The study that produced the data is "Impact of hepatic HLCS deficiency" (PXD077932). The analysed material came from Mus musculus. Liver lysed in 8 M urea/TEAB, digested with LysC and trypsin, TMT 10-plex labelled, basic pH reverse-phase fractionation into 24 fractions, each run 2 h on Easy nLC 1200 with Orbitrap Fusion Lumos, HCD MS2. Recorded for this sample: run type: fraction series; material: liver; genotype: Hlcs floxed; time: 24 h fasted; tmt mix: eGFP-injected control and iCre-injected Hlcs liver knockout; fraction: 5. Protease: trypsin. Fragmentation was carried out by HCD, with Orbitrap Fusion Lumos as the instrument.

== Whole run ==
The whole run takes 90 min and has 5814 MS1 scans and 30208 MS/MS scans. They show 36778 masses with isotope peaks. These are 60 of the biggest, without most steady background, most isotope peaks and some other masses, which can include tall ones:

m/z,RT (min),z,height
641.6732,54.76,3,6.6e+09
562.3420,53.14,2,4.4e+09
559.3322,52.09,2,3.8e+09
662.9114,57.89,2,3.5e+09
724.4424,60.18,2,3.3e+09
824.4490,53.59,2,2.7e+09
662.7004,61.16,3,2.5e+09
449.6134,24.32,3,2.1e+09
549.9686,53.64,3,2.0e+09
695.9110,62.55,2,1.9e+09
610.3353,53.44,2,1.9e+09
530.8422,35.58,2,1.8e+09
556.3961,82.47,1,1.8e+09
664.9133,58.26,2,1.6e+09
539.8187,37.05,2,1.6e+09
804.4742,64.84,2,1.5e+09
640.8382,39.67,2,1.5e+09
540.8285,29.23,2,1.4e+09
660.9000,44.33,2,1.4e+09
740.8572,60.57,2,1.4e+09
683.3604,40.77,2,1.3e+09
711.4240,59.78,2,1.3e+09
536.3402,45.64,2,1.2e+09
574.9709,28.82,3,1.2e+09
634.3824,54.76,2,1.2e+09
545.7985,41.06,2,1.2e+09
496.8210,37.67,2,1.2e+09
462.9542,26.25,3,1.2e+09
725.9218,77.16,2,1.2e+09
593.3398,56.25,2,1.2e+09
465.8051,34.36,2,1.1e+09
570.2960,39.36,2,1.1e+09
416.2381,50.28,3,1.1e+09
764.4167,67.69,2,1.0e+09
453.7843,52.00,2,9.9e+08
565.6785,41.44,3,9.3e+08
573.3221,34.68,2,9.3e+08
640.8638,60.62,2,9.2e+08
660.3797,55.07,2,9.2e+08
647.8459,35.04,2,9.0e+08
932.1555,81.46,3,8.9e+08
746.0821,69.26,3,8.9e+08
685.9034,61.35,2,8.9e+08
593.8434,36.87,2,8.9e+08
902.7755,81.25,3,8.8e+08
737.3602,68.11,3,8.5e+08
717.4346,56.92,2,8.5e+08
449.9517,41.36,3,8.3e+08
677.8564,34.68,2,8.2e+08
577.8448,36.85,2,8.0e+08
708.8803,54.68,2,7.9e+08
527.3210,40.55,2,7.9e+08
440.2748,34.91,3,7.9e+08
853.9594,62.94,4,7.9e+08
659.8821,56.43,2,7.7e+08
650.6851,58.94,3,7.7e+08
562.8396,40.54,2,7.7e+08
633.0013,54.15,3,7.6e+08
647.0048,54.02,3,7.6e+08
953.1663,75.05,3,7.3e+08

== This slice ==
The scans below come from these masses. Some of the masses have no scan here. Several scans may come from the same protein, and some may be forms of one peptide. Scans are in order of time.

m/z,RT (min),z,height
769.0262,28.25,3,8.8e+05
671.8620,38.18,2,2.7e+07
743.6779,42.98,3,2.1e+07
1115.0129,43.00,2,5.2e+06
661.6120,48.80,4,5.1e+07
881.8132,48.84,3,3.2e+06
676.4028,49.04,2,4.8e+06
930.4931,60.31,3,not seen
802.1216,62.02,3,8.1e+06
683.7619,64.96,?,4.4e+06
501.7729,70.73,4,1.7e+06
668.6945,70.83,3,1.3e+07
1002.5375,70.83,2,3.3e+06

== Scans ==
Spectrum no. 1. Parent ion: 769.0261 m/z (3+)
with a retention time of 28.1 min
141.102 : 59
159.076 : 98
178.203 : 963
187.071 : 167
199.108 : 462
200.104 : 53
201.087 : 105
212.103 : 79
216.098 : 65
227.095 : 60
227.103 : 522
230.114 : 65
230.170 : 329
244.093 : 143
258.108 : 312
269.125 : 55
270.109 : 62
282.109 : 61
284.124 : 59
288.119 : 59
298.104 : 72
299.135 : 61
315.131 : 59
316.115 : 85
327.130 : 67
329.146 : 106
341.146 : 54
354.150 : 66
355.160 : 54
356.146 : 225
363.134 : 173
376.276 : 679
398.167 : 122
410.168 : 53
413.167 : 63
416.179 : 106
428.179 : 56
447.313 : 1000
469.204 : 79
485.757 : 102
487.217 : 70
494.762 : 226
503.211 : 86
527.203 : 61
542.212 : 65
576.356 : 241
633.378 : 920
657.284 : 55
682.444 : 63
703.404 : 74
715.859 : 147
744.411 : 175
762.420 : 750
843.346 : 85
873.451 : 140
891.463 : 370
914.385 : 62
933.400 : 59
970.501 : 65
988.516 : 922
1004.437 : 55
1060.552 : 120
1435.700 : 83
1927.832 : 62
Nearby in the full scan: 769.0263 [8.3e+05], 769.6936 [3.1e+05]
Candidate: AGEASAESTGAADGAAPEEGEAK[TMT6plex]
Match confidence: firm
Peaks accounted for: 159.076 (int AS), 187.071 (int GE), 199.108 (int PE-CO), 200.104 (int GAA), 201.087 (int EA), 227.103 (int PE), 230.114 (a3), 230.170 (cleaved tag), 244.093 (int ADG), 258.108 (b3), 270.109 (int EAS-H2O), 288.119 (int EAS), 298.104 (int EEG-H2O), 315.131 (int GAAD), 316.115 (int EEG), 329.146 (b4), 356.146 (int PEE), 376.276 (y1), 398.167 (b5-H2O), 413.167 (int PEEG), 416.179 (b5), 447.313 (y2), 469.204 (b6-H2O), 485.757 (y7-H2O(2+)), 487.217 (b6), 494.762 (y7(2+)), 542.212 (int PEEGE), 576.356 (y3), 633.378 (y4), 744.411 (y5-H2O), 762.420 (y5), 843.346 (b10-H2O), 873.451 (y6-H2O), 891.463 (y6), 914.385 (b11-H2O), 970.501 (y7-H2O), 988.516 (y7)

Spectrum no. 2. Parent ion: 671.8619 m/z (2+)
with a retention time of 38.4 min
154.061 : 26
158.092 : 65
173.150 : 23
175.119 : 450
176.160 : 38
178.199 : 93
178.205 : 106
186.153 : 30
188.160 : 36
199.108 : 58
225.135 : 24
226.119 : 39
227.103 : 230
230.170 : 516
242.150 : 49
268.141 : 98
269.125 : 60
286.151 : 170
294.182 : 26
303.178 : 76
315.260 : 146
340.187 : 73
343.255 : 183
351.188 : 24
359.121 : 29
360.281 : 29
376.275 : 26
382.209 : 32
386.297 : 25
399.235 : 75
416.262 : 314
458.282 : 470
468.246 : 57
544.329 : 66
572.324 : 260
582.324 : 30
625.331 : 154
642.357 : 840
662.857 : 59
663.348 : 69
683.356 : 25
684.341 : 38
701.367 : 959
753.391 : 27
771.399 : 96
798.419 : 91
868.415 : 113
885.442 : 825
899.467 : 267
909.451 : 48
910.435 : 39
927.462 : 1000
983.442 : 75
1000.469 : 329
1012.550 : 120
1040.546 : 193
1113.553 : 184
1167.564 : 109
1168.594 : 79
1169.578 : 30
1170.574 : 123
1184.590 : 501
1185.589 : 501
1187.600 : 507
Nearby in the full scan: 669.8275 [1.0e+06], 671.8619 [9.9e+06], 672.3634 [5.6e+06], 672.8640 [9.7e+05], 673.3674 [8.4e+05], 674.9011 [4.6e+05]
Candidate: [TMT6plex]-LDNEPEIQR
Match confidence: firm
Peaks accounted for: 158.092 (y1-NH3), 175.119 (y1), 199.108 (int EP-CO), 227.103 (int EP), 230.170 (cleaved tag), 242.150 (int IQ), 286.151 (y2-NH3), 303.178 (y2), 315.260 (a1), 340.187 (int PEI), 343.255 (b1), 359.121 (int DNE), 399.235 (y3-NH3), 416.262 (y3), 458.282 (b2), 468.246 (int PEIQ), 544.329 (a3), 572.324 (b3), 625.331 (y5-NH3), 642.357 (y5), 662.857 (prec-H2O(2+)), 663.348 (prec-NH3(2+)), 683.356 (b4-H2O), 684.341 (b4-NH3), 701.367 (b4), 753.391 (y6-H2O), 771.399 (y6), 798.419 (b5), 868.415 (y7-NH3), 885.442 (y7), 899.467 (a6), 909.451 (b6-H2O), 910.435 (b6-NH3), 927.462 (b6), 983.442 (y8-NH3), 1000.469 (y8), 1012.550 (a7), 1040.546 (b7), 1168.594 (b8)

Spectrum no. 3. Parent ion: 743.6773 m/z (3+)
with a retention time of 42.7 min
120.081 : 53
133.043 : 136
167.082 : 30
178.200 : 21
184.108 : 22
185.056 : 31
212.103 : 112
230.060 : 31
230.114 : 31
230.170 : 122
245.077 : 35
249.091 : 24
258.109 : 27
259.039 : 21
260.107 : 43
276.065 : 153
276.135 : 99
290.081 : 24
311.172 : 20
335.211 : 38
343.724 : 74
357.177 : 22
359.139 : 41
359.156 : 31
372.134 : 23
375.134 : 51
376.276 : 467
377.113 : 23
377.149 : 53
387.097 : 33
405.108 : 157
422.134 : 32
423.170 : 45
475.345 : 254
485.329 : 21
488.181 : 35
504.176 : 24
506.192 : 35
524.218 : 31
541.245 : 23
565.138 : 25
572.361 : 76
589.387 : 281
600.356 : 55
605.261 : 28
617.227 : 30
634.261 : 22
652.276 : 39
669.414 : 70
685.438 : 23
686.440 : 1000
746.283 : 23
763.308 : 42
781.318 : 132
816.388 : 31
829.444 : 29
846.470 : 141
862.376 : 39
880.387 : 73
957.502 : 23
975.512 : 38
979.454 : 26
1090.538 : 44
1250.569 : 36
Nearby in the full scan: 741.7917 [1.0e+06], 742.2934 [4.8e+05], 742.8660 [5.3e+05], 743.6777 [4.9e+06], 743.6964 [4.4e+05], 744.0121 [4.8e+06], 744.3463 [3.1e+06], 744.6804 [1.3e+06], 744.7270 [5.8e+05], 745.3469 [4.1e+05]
Candidate: FQM[Oxidation]TQEVVC[Carbamidomethyl]DEC[Carbamidomethyl]PNVK[TMT6plex]
Match confidence: firm
Peaks accounted for: 120.081 (immonium F), 133.043 (immonium C(cam)), 184.108 (int PN-CO), 212.103 (int PN), 230.114 (int TQ), 230.170 (cleaved tag), 245.077 (int DE), 249.091 (int M[Oxidation]T), 258.109 (int QE), 260.107 (int VC[Carbamidomethyl]), 276.065 (int C[Carbamidomethyl]D), 276.135 (b2), 290.081 (int EC[Carbamidomethyl]), 311.172 (int PNV), 335.211 (y4-NH3(2+)), 343.724 (y4(2+)), 357.177 (int QEV), 359.139 (int QM[Oxidation]T-H2O), 359.156 (int TQE), 372.134 (int C[Carbamidomethyl]PN), 375.134 (int VC[Carbamidomethyl]D), 376.276 (y1), 377.149 (int QM[Oxidation]T), 387.097 (int C[Carbamidomethyl]DE-H2O), 405.108 (int C[Carbamidomethyl]DE), 423.170 (b3), 475.345 (y2), 504.176 (int VC[Carbamidomethyl]DE), 506.192 (int M[Oxidation]TQE), 524.218 (b4), 565.138 (int C[Carbamidomethyl]DEC[Carbamidomethyl]), 572.361 (y3-NH3), 589.387 (y3), 634.261 (b5-H2O), 652.276 (b5), 669.414 (y4-NH3), 686.440 (y4), 763.308 (b6-H2O), 781.318 (b6), 816.388 (b7-CH4SO), 829.444 (y5-NH3), 846.470 (y5), 862.376 (b7-H2O), 880.387 (b7), 957.502 (y6-H2O), 975.512 (y6), 979.454 (b8), 1090.538 (y7), 1250.569 (y8)

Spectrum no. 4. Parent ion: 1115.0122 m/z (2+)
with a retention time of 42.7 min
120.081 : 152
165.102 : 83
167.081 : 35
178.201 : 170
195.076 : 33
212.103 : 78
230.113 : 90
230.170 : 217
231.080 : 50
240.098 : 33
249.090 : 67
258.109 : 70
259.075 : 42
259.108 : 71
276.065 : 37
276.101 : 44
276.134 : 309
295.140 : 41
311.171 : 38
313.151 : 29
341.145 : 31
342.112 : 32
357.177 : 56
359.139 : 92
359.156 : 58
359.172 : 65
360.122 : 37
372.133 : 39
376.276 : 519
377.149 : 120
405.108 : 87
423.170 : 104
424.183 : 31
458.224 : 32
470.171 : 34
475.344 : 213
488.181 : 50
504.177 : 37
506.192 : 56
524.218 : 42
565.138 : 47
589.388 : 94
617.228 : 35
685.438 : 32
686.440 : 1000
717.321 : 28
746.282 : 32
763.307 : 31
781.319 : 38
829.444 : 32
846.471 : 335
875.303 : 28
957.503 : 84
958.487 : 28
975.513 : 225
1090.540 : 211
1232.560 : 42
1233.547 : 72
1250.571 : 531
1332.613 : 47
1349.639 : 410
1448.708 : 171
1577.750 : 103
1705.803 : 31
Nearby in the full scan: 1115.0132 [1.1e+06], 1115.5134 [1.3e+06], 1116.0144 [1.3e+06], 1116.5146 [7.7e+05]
Same neutral mass as scan 3, at another charge and at about the same time. Recurring here: that scan's y1, y2, y3, y4, y5, y6, y7 and y8.
Candidate: FQM[Oxidation]TQEVVC[Carbamidomethyl]DEC[Carbamidomethyl]PNVK[TMT6plex]
Match confidence: firm
Peaks accounted for: 120.081 (immonium F), 212.103 (int PN), 230.113 (int TQ), 230.170 (cleaved tag), 231.080 (int M[Oxidation]T-H2O), 240.098 (int QE-H2O), 249.090 (int M[Oxidation]T), 258.109 (int QE), 259.108 (b2-NH3), 276.065 (int C[Carbamidomethyl]D), 276.101 (int QM[Oxidation]), 276.134 (b2), 311.171 (int PNV), 341.145 (int TQE-H2O), 357.177 (int QEV), 359.139 (int QM[Oxidation]T-H2O), 359.156 (int TQE), 359.172 (b3-CH4SO), 372.133 (int C[Carbamidomethyl]PN), 376.276 (y1), 377.149 (int QM[Oxidation]T), 405.108 (int C[Carbamidomethyl]DE), 423.170 (b3), 458.224 (int TQEV), 475.344 (y2), 504.177 (int VC[Carbamidomethyl]DE), 506.192 (int M[Oxidation]TQE), 524.218 (b4), 565.138 (int C[Carbamidomethyl]DEC[Carbamidomethyl]), 589.388 (y3), 686.440 (y4), 717.321 (b6-CH4SO), 763.307 (b6-H2O), 781.319 (b6), 829.444 (y5-NH3), 846.471 (y5), 957.503 (y6-H2O), 958.487 (y6-NH3), 975.513 (y6), 1090.540 (y7), 1232.560 (y8-H2O), 1233.547 (y8-NH3), 1250.571 (y8), 1332.613 (y9-NH3), 1349.639 (y9), 1448.708 (y10), 1577.750 (y11), 1705.803 (y12)

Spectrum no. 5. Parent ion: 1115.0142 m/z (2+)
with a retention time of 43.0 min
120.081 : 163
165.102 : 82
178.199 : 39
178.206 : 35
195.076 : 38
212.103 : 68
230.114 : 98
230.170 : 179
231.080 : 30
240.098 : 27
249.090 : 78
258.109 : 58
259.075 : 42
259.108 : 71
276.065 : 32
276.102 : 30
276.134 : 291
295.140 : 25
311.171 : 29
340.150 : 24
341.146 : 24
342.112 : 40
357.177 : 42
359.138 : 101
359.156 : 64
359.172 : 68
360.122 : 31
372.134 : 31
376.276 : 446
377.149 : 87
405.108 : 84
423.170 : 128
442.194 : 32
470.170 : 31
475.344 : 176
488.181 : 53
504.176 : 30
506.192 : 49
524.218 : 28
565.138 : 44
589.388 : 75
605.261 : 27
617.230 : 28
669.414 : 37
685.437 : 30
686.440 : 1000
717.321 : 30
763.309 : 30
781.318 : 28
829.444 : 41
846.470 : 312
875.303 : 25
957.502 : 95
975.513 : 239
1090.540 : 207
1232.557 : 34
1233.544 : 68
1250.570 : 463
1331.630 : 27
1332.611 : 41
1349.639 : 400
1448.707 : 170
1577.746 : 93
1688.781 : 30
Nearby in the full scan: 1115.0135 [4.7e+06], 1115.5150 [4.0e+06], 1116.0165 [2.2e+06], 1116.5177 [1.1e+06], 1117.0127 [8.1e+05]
The same neutral mass as scan 3, in a different charge state and at about the same time. Shared peaks include scan 3's y1, y2, y3, y4, y5, y6, y7 and y8.
Candidate: FQM[Oxidation]TQEVVC[Carbamidomethyl]DEC[Carbamidomethyl]PNVK[TMT6plex]
Match confidence: firm
Peaks accounted for: 120.081 (immonium F), 212.103 (int PN), 230.114 (int TQ), 230.170 (cleaved tag), 231.080 (int M[Oxidation]T-H2O), 240.098 (int QE-H2O), 249.090 (int M[Oxidation]T), 258.109 (int QE), 259.108 (b2-NH3), 276.065 (int C[Carbamidomethyl]D), 276.102 (int QM[Oxidation]), 276.134 (b2), 311.171 (int PNV), 341.146 (int TQE-H2O), 357.177 (int QEV), 359.138 (int QM[Oxidation]T-H2O), 359.156 (int TQE), 359.172 (b3-CH4SO), 372.134 (int C[Carbamidomethyl]PN), 376.276 (y1), 377.149 (int QM[Oxidation]T), 405.108 (int C[Carbamidomethyl]DE), 423.170 (b3), 475.344 (y2), 504.176 (int VC[Carbamidomethyl]DE), 506.192 (int M[Oxidation]TQE), 524.218 (b4), 565.138 (int C[Carbamidomethyl]DEC[Carbamidomethyl]), 589.388 (y3), 669.414 (y4-NH3), 686.440 (y4), 717.321 (b6-CH4SO), 763.309 (b6-H2O), 781.318 (b6), 829.444 (y5-NH3), 846.470 (y5), 957.502 (y6-H2O), 975.513 (y6), 1090.540 (y7), 1232.557 (y8-H2O), 1233.544 (y8-NH3), 1250.570 (y8), 1331.630 (y9-H2O), 1332.611 (y9-NH3), 1349.639 (y9), 1448.707 (y10), 1577.746 (y11), 1688.781 (y12-NH3)

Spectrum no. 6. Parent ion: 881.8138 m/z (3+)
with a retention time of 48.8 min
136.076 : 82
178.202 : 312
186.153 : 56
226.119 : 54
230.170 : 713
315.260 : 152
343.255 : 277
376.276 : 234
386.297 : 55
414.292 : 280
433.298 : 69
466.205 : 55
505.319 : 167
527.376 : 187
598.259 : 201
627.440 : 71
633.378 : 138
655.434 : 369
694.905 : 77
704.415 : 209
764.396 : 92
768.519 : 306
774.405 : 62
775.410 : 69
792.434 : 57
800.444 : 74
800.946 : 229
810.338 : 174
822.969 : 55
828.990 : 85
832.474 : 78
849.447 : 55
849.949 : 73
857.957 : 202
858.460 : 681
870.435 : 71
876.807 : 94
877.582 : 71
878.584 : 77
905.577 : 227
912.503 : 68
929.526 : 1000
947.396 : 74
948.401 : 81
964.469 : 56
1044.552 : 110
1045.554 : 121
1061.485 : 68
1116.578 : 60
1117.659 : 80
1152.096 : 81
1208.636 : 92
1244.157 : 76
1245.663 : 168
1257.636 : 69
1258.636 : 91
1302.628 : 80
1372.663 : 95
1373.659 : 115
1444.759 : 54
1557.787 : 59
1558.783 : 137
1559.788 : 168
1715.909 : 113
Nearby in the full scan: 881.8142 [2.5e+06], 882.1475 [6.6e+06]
Candidate: [TMT6plex]-LALQLHPDRNPDDPQAQEK[TMT6plex]
Match confidence: firm
Peaks accounted for: 226.119 (int PQ), 230.170 (cleaved tag), 315.260 (a1), 343.255 (b1), 376.276 (y1), 386.297 (a2), 414.292 (b2), 505.319 (y2), 527.376 (b3), 627.440 (a4), 633.378 (y3), 655.434 (b4), 704.415 (y4), 768.519 (b5), 800.444 (b12(2+)), 832.474 (y5), 849.447 (b13-NH3(2+)), 849.949 (b13-NH3(2+)+i), 857.957 (b13(2+)), 877.582 (a6), 878.584 (a6+i), 905.577 (b6), 912.503 (y6-NH3), 929.526 (y6), 1044.552 (y7), 1045.554 (y7+i), 1117.659 (b8)

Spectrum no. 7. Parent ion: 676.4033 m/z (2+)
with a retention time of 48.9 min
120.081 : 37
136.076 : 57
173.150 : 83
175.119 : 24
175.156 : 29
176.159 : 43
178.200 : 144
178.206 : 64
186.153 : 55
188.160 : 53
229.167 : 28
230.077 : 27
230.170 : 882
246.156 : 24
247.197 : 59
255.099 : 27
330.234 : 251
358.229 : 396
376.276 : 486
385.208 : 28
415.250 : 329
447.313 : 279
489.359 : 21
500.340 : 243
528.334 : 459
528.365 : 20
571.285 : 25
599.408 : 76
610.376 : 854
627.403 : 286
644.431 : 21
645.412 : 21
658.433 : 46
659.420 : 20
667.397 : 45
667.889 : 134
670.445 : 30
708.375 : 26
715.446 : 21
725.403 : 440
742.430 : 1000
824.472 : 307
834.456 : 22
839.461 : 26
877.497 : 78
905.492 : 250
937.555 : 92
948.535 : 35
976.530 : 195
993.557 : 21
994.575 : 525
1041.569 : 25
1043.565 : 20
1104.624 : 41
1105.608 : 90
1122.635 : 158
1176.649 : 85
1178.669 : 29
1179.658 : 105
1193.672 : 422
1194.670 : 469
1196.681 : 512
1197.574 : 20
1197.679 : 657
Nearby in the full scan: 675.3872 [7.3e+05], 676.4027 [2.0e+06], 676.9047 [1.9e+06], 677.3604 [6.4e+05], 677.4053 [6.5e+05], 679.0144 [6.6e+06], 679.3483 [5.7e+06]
Candidate: [TMT6plex]-QGLVDYAK[TMT6plex]
Match confidence: firm
Peaks accounted for: 136.076 (immonium Y), 230.170 (cleaved tag), 330.234 (a1), 358.229 (b1), 376.276 (y1), 385.208 (int GLVD), 415.250 (b2), 447.313 (y2), 500.340 (a3), 528.334 (b3), 599.408 (a4), 610.376 (y3), 627.403 (b4), 667.397 (prec-H2O(2+)), 667.889 (prec-NH3(2+)), 708.375 (y4-NH3), 725.403 (y4), 742.430 (b5), 824.472 (y5), 877.497 (a6), 905.492 (b6), 937.555 (y6), 948.535 (a7), 976.530 (b7), 994.575 (y7)

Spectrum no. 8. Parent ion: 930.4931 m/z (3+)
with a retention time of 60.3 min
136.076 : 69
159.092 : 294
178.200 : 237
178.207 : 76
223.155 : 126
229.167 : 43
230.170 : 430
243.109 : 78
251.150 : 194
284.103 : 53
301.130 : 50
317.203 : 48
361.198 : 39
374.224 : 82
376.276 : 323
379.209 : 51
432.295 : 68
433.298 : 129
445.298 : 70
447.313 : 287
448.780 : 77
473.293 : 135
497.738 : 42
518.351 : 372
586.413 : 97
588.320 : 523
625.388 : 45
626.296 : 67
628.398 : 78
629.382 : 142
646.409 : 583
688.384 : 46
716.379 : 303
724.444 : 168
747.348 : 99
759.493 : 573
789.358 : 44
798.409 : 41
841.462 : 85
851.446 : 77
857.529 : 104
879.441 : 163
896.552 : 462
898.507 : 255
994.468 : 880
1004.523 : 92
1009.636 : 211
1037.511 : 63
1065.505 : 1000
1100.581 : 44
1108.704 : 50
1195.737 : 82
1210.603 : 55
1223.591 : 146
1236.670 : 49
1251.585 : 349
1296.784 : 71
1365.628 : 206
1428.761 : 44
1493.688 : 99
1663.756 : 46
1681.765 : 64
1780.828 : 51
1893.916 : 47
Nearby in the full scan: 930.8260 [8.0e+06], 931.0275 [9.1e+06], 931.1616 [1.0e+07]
Candidate: [TMT6plex]-SGVDQYDAWNQTSVIHLQAAK[TMT6plex]
Match confidence: firm
Peaks accounted for: 136.076 (immonium Y), 159.092 (immonium W), 223.155 (int IH-CO), 230.170 (cleaved tag), 243.109 (int NQ), 251.150 (int IH), 301.130 (int WN), 317.203 (b1), 374.224 (b2), 376.276 (y1), 379.209 (int HLQ), 445.298 (a3), 447.313 (y2), 448.780 (y6(2+)), 473.293 (b3), 518.351 (y3), 588.320 (b4), 628.398 (y4-H2O), 629.382 (y4-NH3), 646.409 (y4), 688.384 (a5), 716.379 (b5), 759.493 (y5), 851.446 (a6), 879.441 (b6), 896.552 (y6), 898.507 (y14(2+)), 994.468 (b7), 1009.636 (y7), 1037.511 (a8), 1065.505 (b8), 1108.704 (y8), 1195.737 (y9), 1223.591 (a9), 1251.585 (b9), 1296.784 (y10), 1365.628 (b10), 1493.688 (b11), 1663.756 (b13-H2O), 1681.765 (b13), 1780.828 (b14), 1893.916 (b15)

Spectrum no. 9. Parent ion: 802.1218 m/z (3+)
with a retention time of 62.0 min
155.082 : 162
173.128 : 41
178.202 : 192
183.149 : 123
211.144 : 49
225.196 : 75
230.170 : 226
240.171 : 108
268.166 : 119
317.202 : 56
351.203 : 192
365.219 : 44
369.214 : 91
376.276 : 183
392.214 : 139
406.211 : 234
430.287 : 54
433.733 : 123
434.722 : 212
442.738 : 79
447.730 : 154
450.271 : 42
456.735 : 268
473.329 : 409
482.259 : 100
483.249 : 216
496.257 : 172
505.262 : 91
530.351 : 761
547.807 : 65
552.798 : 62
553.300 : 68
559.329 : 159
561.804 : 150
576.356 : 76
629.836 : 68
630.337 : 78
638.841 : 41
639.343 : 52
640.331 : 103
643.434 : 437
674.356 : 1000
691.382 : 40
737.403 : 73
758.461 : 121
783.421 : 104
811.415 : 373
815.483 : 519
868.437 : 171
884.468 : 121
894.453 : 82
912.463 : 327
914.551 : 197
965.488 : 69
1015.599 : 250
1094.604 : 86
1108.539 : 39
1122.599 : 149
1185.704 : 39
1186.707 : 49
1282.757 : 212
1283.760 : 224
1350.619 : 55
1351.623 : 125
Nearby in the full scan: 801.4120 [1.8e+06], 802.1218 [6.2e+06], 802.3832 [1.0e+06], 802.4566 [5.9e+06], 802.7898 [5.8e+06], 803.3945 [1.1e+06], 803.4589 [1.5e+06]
Candidate: [TMT6plex]-SLEDHTPLPGITVGDIGPK[TMT6plex]
Match confidence: firm
Peaks accounted for: 155.082 (int PG), 183.149 (int PL-CO), 211.144 (int PL), 230.170 (cleaved tag), 268.166 (int LPG), 317.202 (b1), 365.219 (int PLPG), 369.214 (int PGIT), 376.276 (y1), 406.211 (b5(2+)), 430.287 (b2), 447.730 (b6-H2O(2+)), 456.735 (b6(2+)), 473.329 (y2), 496.257 (b7-H2O(2+)), 505.262 (b7(2+)), 530.351 (y3), 552.798 (b8-H2O(2+)), 553.300 (b8-H2O(2+)+i), 559.329 (b3), 561.804 (b8(2+)), 629.836 (b10-H2O(2+)), 630.337 (b10-H2O(2+)+i), 638.841 (b10(2+)), 639.343 (b10(2+)+i), 643.434 (y4), 674.356 (b4), 758.461 (y5), 783.421 (a5), 811.415 (b5), 815.483 (y6), 884.468 (a6), 894.453 (b6-H2O), 912.463 (b6), 914.551 (y7), 1015.599 (y8), 1094.604 (a8), 1122.599 (b8), 1185.704 (y10), 1186.707 (y10+i), 1282.757 (y11), 1283.760 (y11+i)

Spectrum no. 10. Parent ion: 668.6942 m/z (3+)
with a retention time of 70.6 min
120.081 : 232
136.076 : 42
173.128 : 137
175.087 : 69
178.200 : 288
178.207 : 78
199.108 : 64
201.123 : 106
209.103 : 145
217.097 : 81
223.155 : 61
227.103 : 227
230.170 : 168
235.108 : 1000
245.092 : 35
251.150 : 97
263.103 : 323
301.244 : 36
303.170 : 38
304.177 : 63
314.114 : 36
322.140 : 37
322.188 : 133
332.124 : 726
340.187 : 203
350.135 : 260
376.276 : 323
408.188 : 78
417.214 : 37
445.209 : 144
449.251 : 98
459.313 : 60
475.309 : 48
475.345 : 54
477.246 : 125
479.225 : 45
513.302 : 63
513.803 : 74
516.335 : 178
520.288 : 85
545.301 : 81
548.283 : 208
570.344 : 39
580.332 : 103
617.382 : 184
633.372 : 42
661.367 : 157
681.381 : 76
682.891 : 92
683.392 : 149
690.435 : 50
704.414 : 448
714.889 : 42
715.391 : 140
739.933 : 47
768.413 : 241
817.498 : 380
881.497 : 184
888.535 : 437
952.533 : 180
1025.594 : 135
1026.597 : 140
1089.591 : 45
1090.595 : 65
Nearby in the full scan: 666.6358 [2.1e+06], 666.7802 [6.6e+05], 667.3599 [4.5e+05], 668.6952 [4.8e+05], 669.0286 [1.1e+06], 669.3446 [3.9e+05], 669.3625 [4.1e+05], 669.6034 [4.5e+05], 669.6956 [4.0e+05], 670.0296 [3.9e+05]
Candidate: DFSLLPELHALSTGM[Oxidation]K[TMT6plex]
Match confidence: firm
Peaks accounted for: 120.081 (immonium F), 173.128 (int SL-CO), 199.108 (int PE-CO), 201.123 (int SL), 209.103 (int HA), 223.155 (int LH-CO), 227.103 (int PE), 230.170 (cleaved tag), 235.108 (a2), 245.092 (b2-H2O), 251.150 (int LH), 263.103 (b2), 322.140 (a3), 322.188 (int LHA), 332.124 (b3-H2O), 340.187 (int LPE), 350.135 (b3), 376.276 (y1), 445.209 (b4-H2O), 459.313 (y2-CH4SO), 477.246 (int PELH), 513.302 (y8-CH4SO(2+)), 513.803 (y8-CH4SO(2+)+i), 516.335 (y3-CH4SO), 545.301 (y8(2+)), 548.283 (int PELHA), 580.332 (y3), 617.382 (y4-CH4SO), 661.367 (int PELHAL), 681.381 (y4), 682.891 (y11-CH4SO(2+)), 683.392 (y11-CH4SO(2+)+i), 704.414 (y5-CH4SO), 714.889 (y11(2+)), 768.413 (y5), 817.498 (y6-CH4SO), 881.497 (y6), 888.535 (y7-CH4SO), 952.533 (y7), 1025.594 (y8-CH4SO), 1026.597 (y8-CH4SO+i), 1089.591 (y8)

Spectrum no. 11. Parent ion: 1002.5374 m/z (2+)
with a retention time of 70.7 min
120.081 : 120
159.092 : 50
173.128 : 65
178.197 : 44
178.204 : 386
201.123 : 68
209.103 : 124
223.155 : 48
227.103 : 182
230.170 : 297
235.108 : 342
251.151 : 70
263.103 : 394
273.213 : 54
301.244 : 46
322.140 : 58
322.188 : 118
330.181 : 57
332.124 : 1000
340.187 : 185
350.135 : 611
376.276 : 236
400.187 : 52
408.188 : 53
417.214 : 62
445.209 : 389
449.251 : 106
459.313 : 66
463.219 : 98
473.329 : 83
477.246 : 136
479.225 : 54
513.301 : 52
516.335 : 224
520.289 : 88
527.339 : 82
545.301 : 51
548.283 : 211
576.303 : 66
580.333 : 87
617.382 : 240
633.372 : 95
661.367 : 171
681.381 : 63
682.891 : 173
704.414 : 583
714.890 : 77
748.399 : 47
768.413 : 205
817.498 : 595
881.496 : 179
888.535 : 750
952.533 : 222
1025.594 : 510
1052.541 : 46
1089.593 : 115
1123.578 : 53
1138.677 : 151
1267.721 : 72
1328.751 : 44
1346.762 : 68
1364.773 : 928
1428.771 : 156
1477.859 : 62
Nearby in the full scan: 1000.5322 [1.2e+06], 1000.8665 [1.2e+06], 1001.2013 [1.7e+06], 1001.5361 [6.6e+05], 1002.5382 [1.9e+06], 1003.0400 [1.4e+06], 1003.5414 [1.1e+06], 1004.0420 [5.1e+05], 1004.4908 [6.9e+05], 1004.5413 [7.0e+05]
The same neutral mass as scan 10, at another charge and at about the same time. Shared peaks include scan 10's y3, y4, y5, y6, y7, y8, y8(2+) and y11(2+).
Candidate: DFSLLPELHALSTGM[Oxidation]K[TMT6plex]
Match confidence: firm
Peaks accounted for: 120.081 (immonium F), 230.170 (cleaved tag), 235.108 (a2), 263.103 (b2), 322.140 (a3), 322.188 (int LHA), 332.124 (b3-H2O), 340.187 (int LPE), 350.135 (b3), 376.276 (y1), 445.209 (b4-H2O), 459.313 (y2-CH4SO), 463.219 (b4), 477.246 (int PELH), 513.301 (y8-CH4SO(2+)), 516.335 (y3-CH4SO), 545.301 (y8(2+)), 548.283 (int PELHA), 576.303 (b5), 580.333 (y3), 617.382 (y4-CH4SO), 661.367 (int PELHAL), 681.381 (y4), 682.891 (y11-CH4SO(2+)), 704.414 (y5-CH4SO), 714.890 (y11(2+)), 768.413 (y5), 817.498 (y6-CH4SO), 881.496 (y6), 888.535 (y7-CH4SO), 952.533 (y7), 1025.594 (y8-CH4SO), 1052.541 (b9), 1089.593 (y8), 1123.578 (b10), 1138.677 (y9-CH4SO), 1267.721 (y10-CH4SO), 1364.773 (y11-CH4SO), 1428.771 (y11), 1477.859 (y12-CH4SO)

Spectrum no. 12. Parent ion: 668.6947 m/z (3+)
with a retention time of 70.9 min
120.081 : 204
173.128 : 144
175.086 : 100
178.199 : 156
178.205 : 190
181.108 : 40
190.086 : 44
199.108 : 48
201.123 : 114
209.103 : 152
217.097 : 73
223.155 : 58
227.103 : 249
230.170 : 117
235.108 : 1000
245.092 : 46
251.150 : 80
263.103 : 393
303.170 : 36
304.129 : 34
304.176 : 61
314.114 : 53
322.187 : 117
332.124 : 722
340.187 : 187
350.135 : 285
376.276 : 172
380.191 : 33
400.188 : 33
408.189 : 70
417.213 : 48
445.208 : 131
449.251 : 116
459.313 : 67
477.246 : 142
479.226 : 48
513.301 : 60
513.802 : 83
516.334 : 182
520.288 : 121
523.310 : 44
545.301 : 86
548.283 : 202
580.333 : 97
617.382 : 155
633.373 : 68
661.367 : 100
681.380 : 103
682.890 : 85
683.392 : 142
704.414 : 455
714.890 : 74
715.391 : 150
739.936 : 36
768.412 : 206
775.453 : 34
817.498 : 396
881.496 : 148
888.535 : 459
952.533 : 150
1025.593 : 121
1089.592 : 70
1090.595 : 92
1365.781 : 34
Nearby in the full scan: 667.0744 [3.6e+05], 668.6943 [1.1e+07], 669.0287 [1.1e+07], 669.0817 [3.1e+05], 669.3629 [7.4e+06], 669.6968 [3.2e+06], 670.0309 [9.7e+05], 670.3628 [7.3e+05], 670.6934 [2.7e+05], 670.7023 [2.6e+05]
Same precursor as scan 10 and at about the same time. Shared peaks include scan 10's y3, y4, y5, y6, y7, y8, y8(2+) and y11(2+).
Candidate: DFSLLPELHALSTGM[Oxidation]K[TMT6plex]
Match confidence: firm
Peaks accounted for: 120.081 (immonium F), 173.128 (int SL-CO), 181.108 (int HA-CO), 199.108 (int PE-CO), 201.123 (int SL), 209.103 (int HA), 223.155 (int LH-CO), 227.103 (int PE), 230.170 (cleaved tag), 235.108 (a2), 245.092 (b2-H2O), 251.150 (int LH), 263.103 (b2), 322.187 (int LHA), 332.124 (b3-H2O), 340.187 (int LPE), 350.135 (b3), 376.276 (y1), 380.191 (int ELH), 445.208 (b4-H2O), 459.313 (y2-CH4SO), 477.246 (int PELH), 513.301 (y8-CH4SO(2+)), 516.334 (y3-CH4SO), 523.310 (y2), 545.301 (y8(2+)), 548.283 (int PELHA), 580.333 (y3), 617.382 (y4-CH4SO), 661.367 (int PELHAL), 681.380 (y4), 682.890 (y11-CH4SO(2+)), 683.392 (y11-CH4SO(2+)+i), 704.414 (y5-CH4SO), 714.890 (y11(2+)), 768.412 (y5), 817.498 (y6-CH4SO), 881.496 (y6), 888.535 (y7-CH4SO), 952.533 (y7), 1025.593 (y8-CH4SO), 1089.592 (y8), 1090.595 (y8+i)

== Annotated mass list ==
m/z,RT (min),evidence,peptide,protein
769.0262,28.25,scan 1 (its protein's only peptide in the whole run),AGEASAESTGAADGAAPEEGEAK[TMT6plex],Basp1 (rests on one peptide)
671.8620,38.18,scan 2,[TMT6plex]-LDNEPEIQR,Acox2
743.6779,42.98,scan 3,FQM[Oxidation]TQEVVC[Carbamidomethyl]DEC[Carbamidomethyl]PNVK[TMT6plex],Dnajb11
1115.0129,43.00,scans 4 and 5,FQM[Oxidation]TQEVVC[Carbamidomethyl]DEC[Carbamidomethyl]PNVK[TMT6plex],Dnajb11
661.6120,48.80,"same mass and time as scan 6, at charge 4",[TMT6plex]-LALQLHPDRNPDDPQAQEK[TMT6plex],Dnajb11
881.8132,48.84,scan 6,[TMT6plex]-LALQLHPDRNPDDPQAQEK[TMT6plex],Dnajb11
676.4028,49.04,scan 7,[TMT6plex]-QGLVDYAK[TMT6plex],Mrpl10
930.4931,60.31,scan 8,[TMT6plex]-SGVDQYDAWNQTSVIHLQAAK[TMT6plex],Acox2
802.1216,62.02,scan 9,[TMT6plex]-SLEDHTPLPGITVGDIGPK[TMT6plex],Acox2
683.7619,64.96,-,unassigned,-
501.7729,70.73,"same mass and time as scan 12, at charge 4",DFSLLPELHALSTGM[Oxidation]K[TMT6plex],Acox2
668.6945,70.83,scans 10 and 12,DFSLLPELHALSTGM[Oxidation]K[TMT6plex],Acox2
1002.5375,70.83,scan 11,DFSLLPELHALSTGM[Oxidation]K[TMT6plex],Acox2

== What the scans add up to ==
- Scans 2, 8, 9, 10, 11 and 12: 4 peptides of Peroxisomal acyl-coenzyme A oxidase 2 (Acox2, Q9QXD1). These scans cover residues 226-244, 379-394, 524-544 and 562-570 of its 681 residues.
- Scans 3, 4, 5 and 6: 2 peptides of DnaJ homolog subfamily B member 11 (Dnajb11, Q99KV1). These scans cover residues 48-66 and 185-200 of its 358 residues.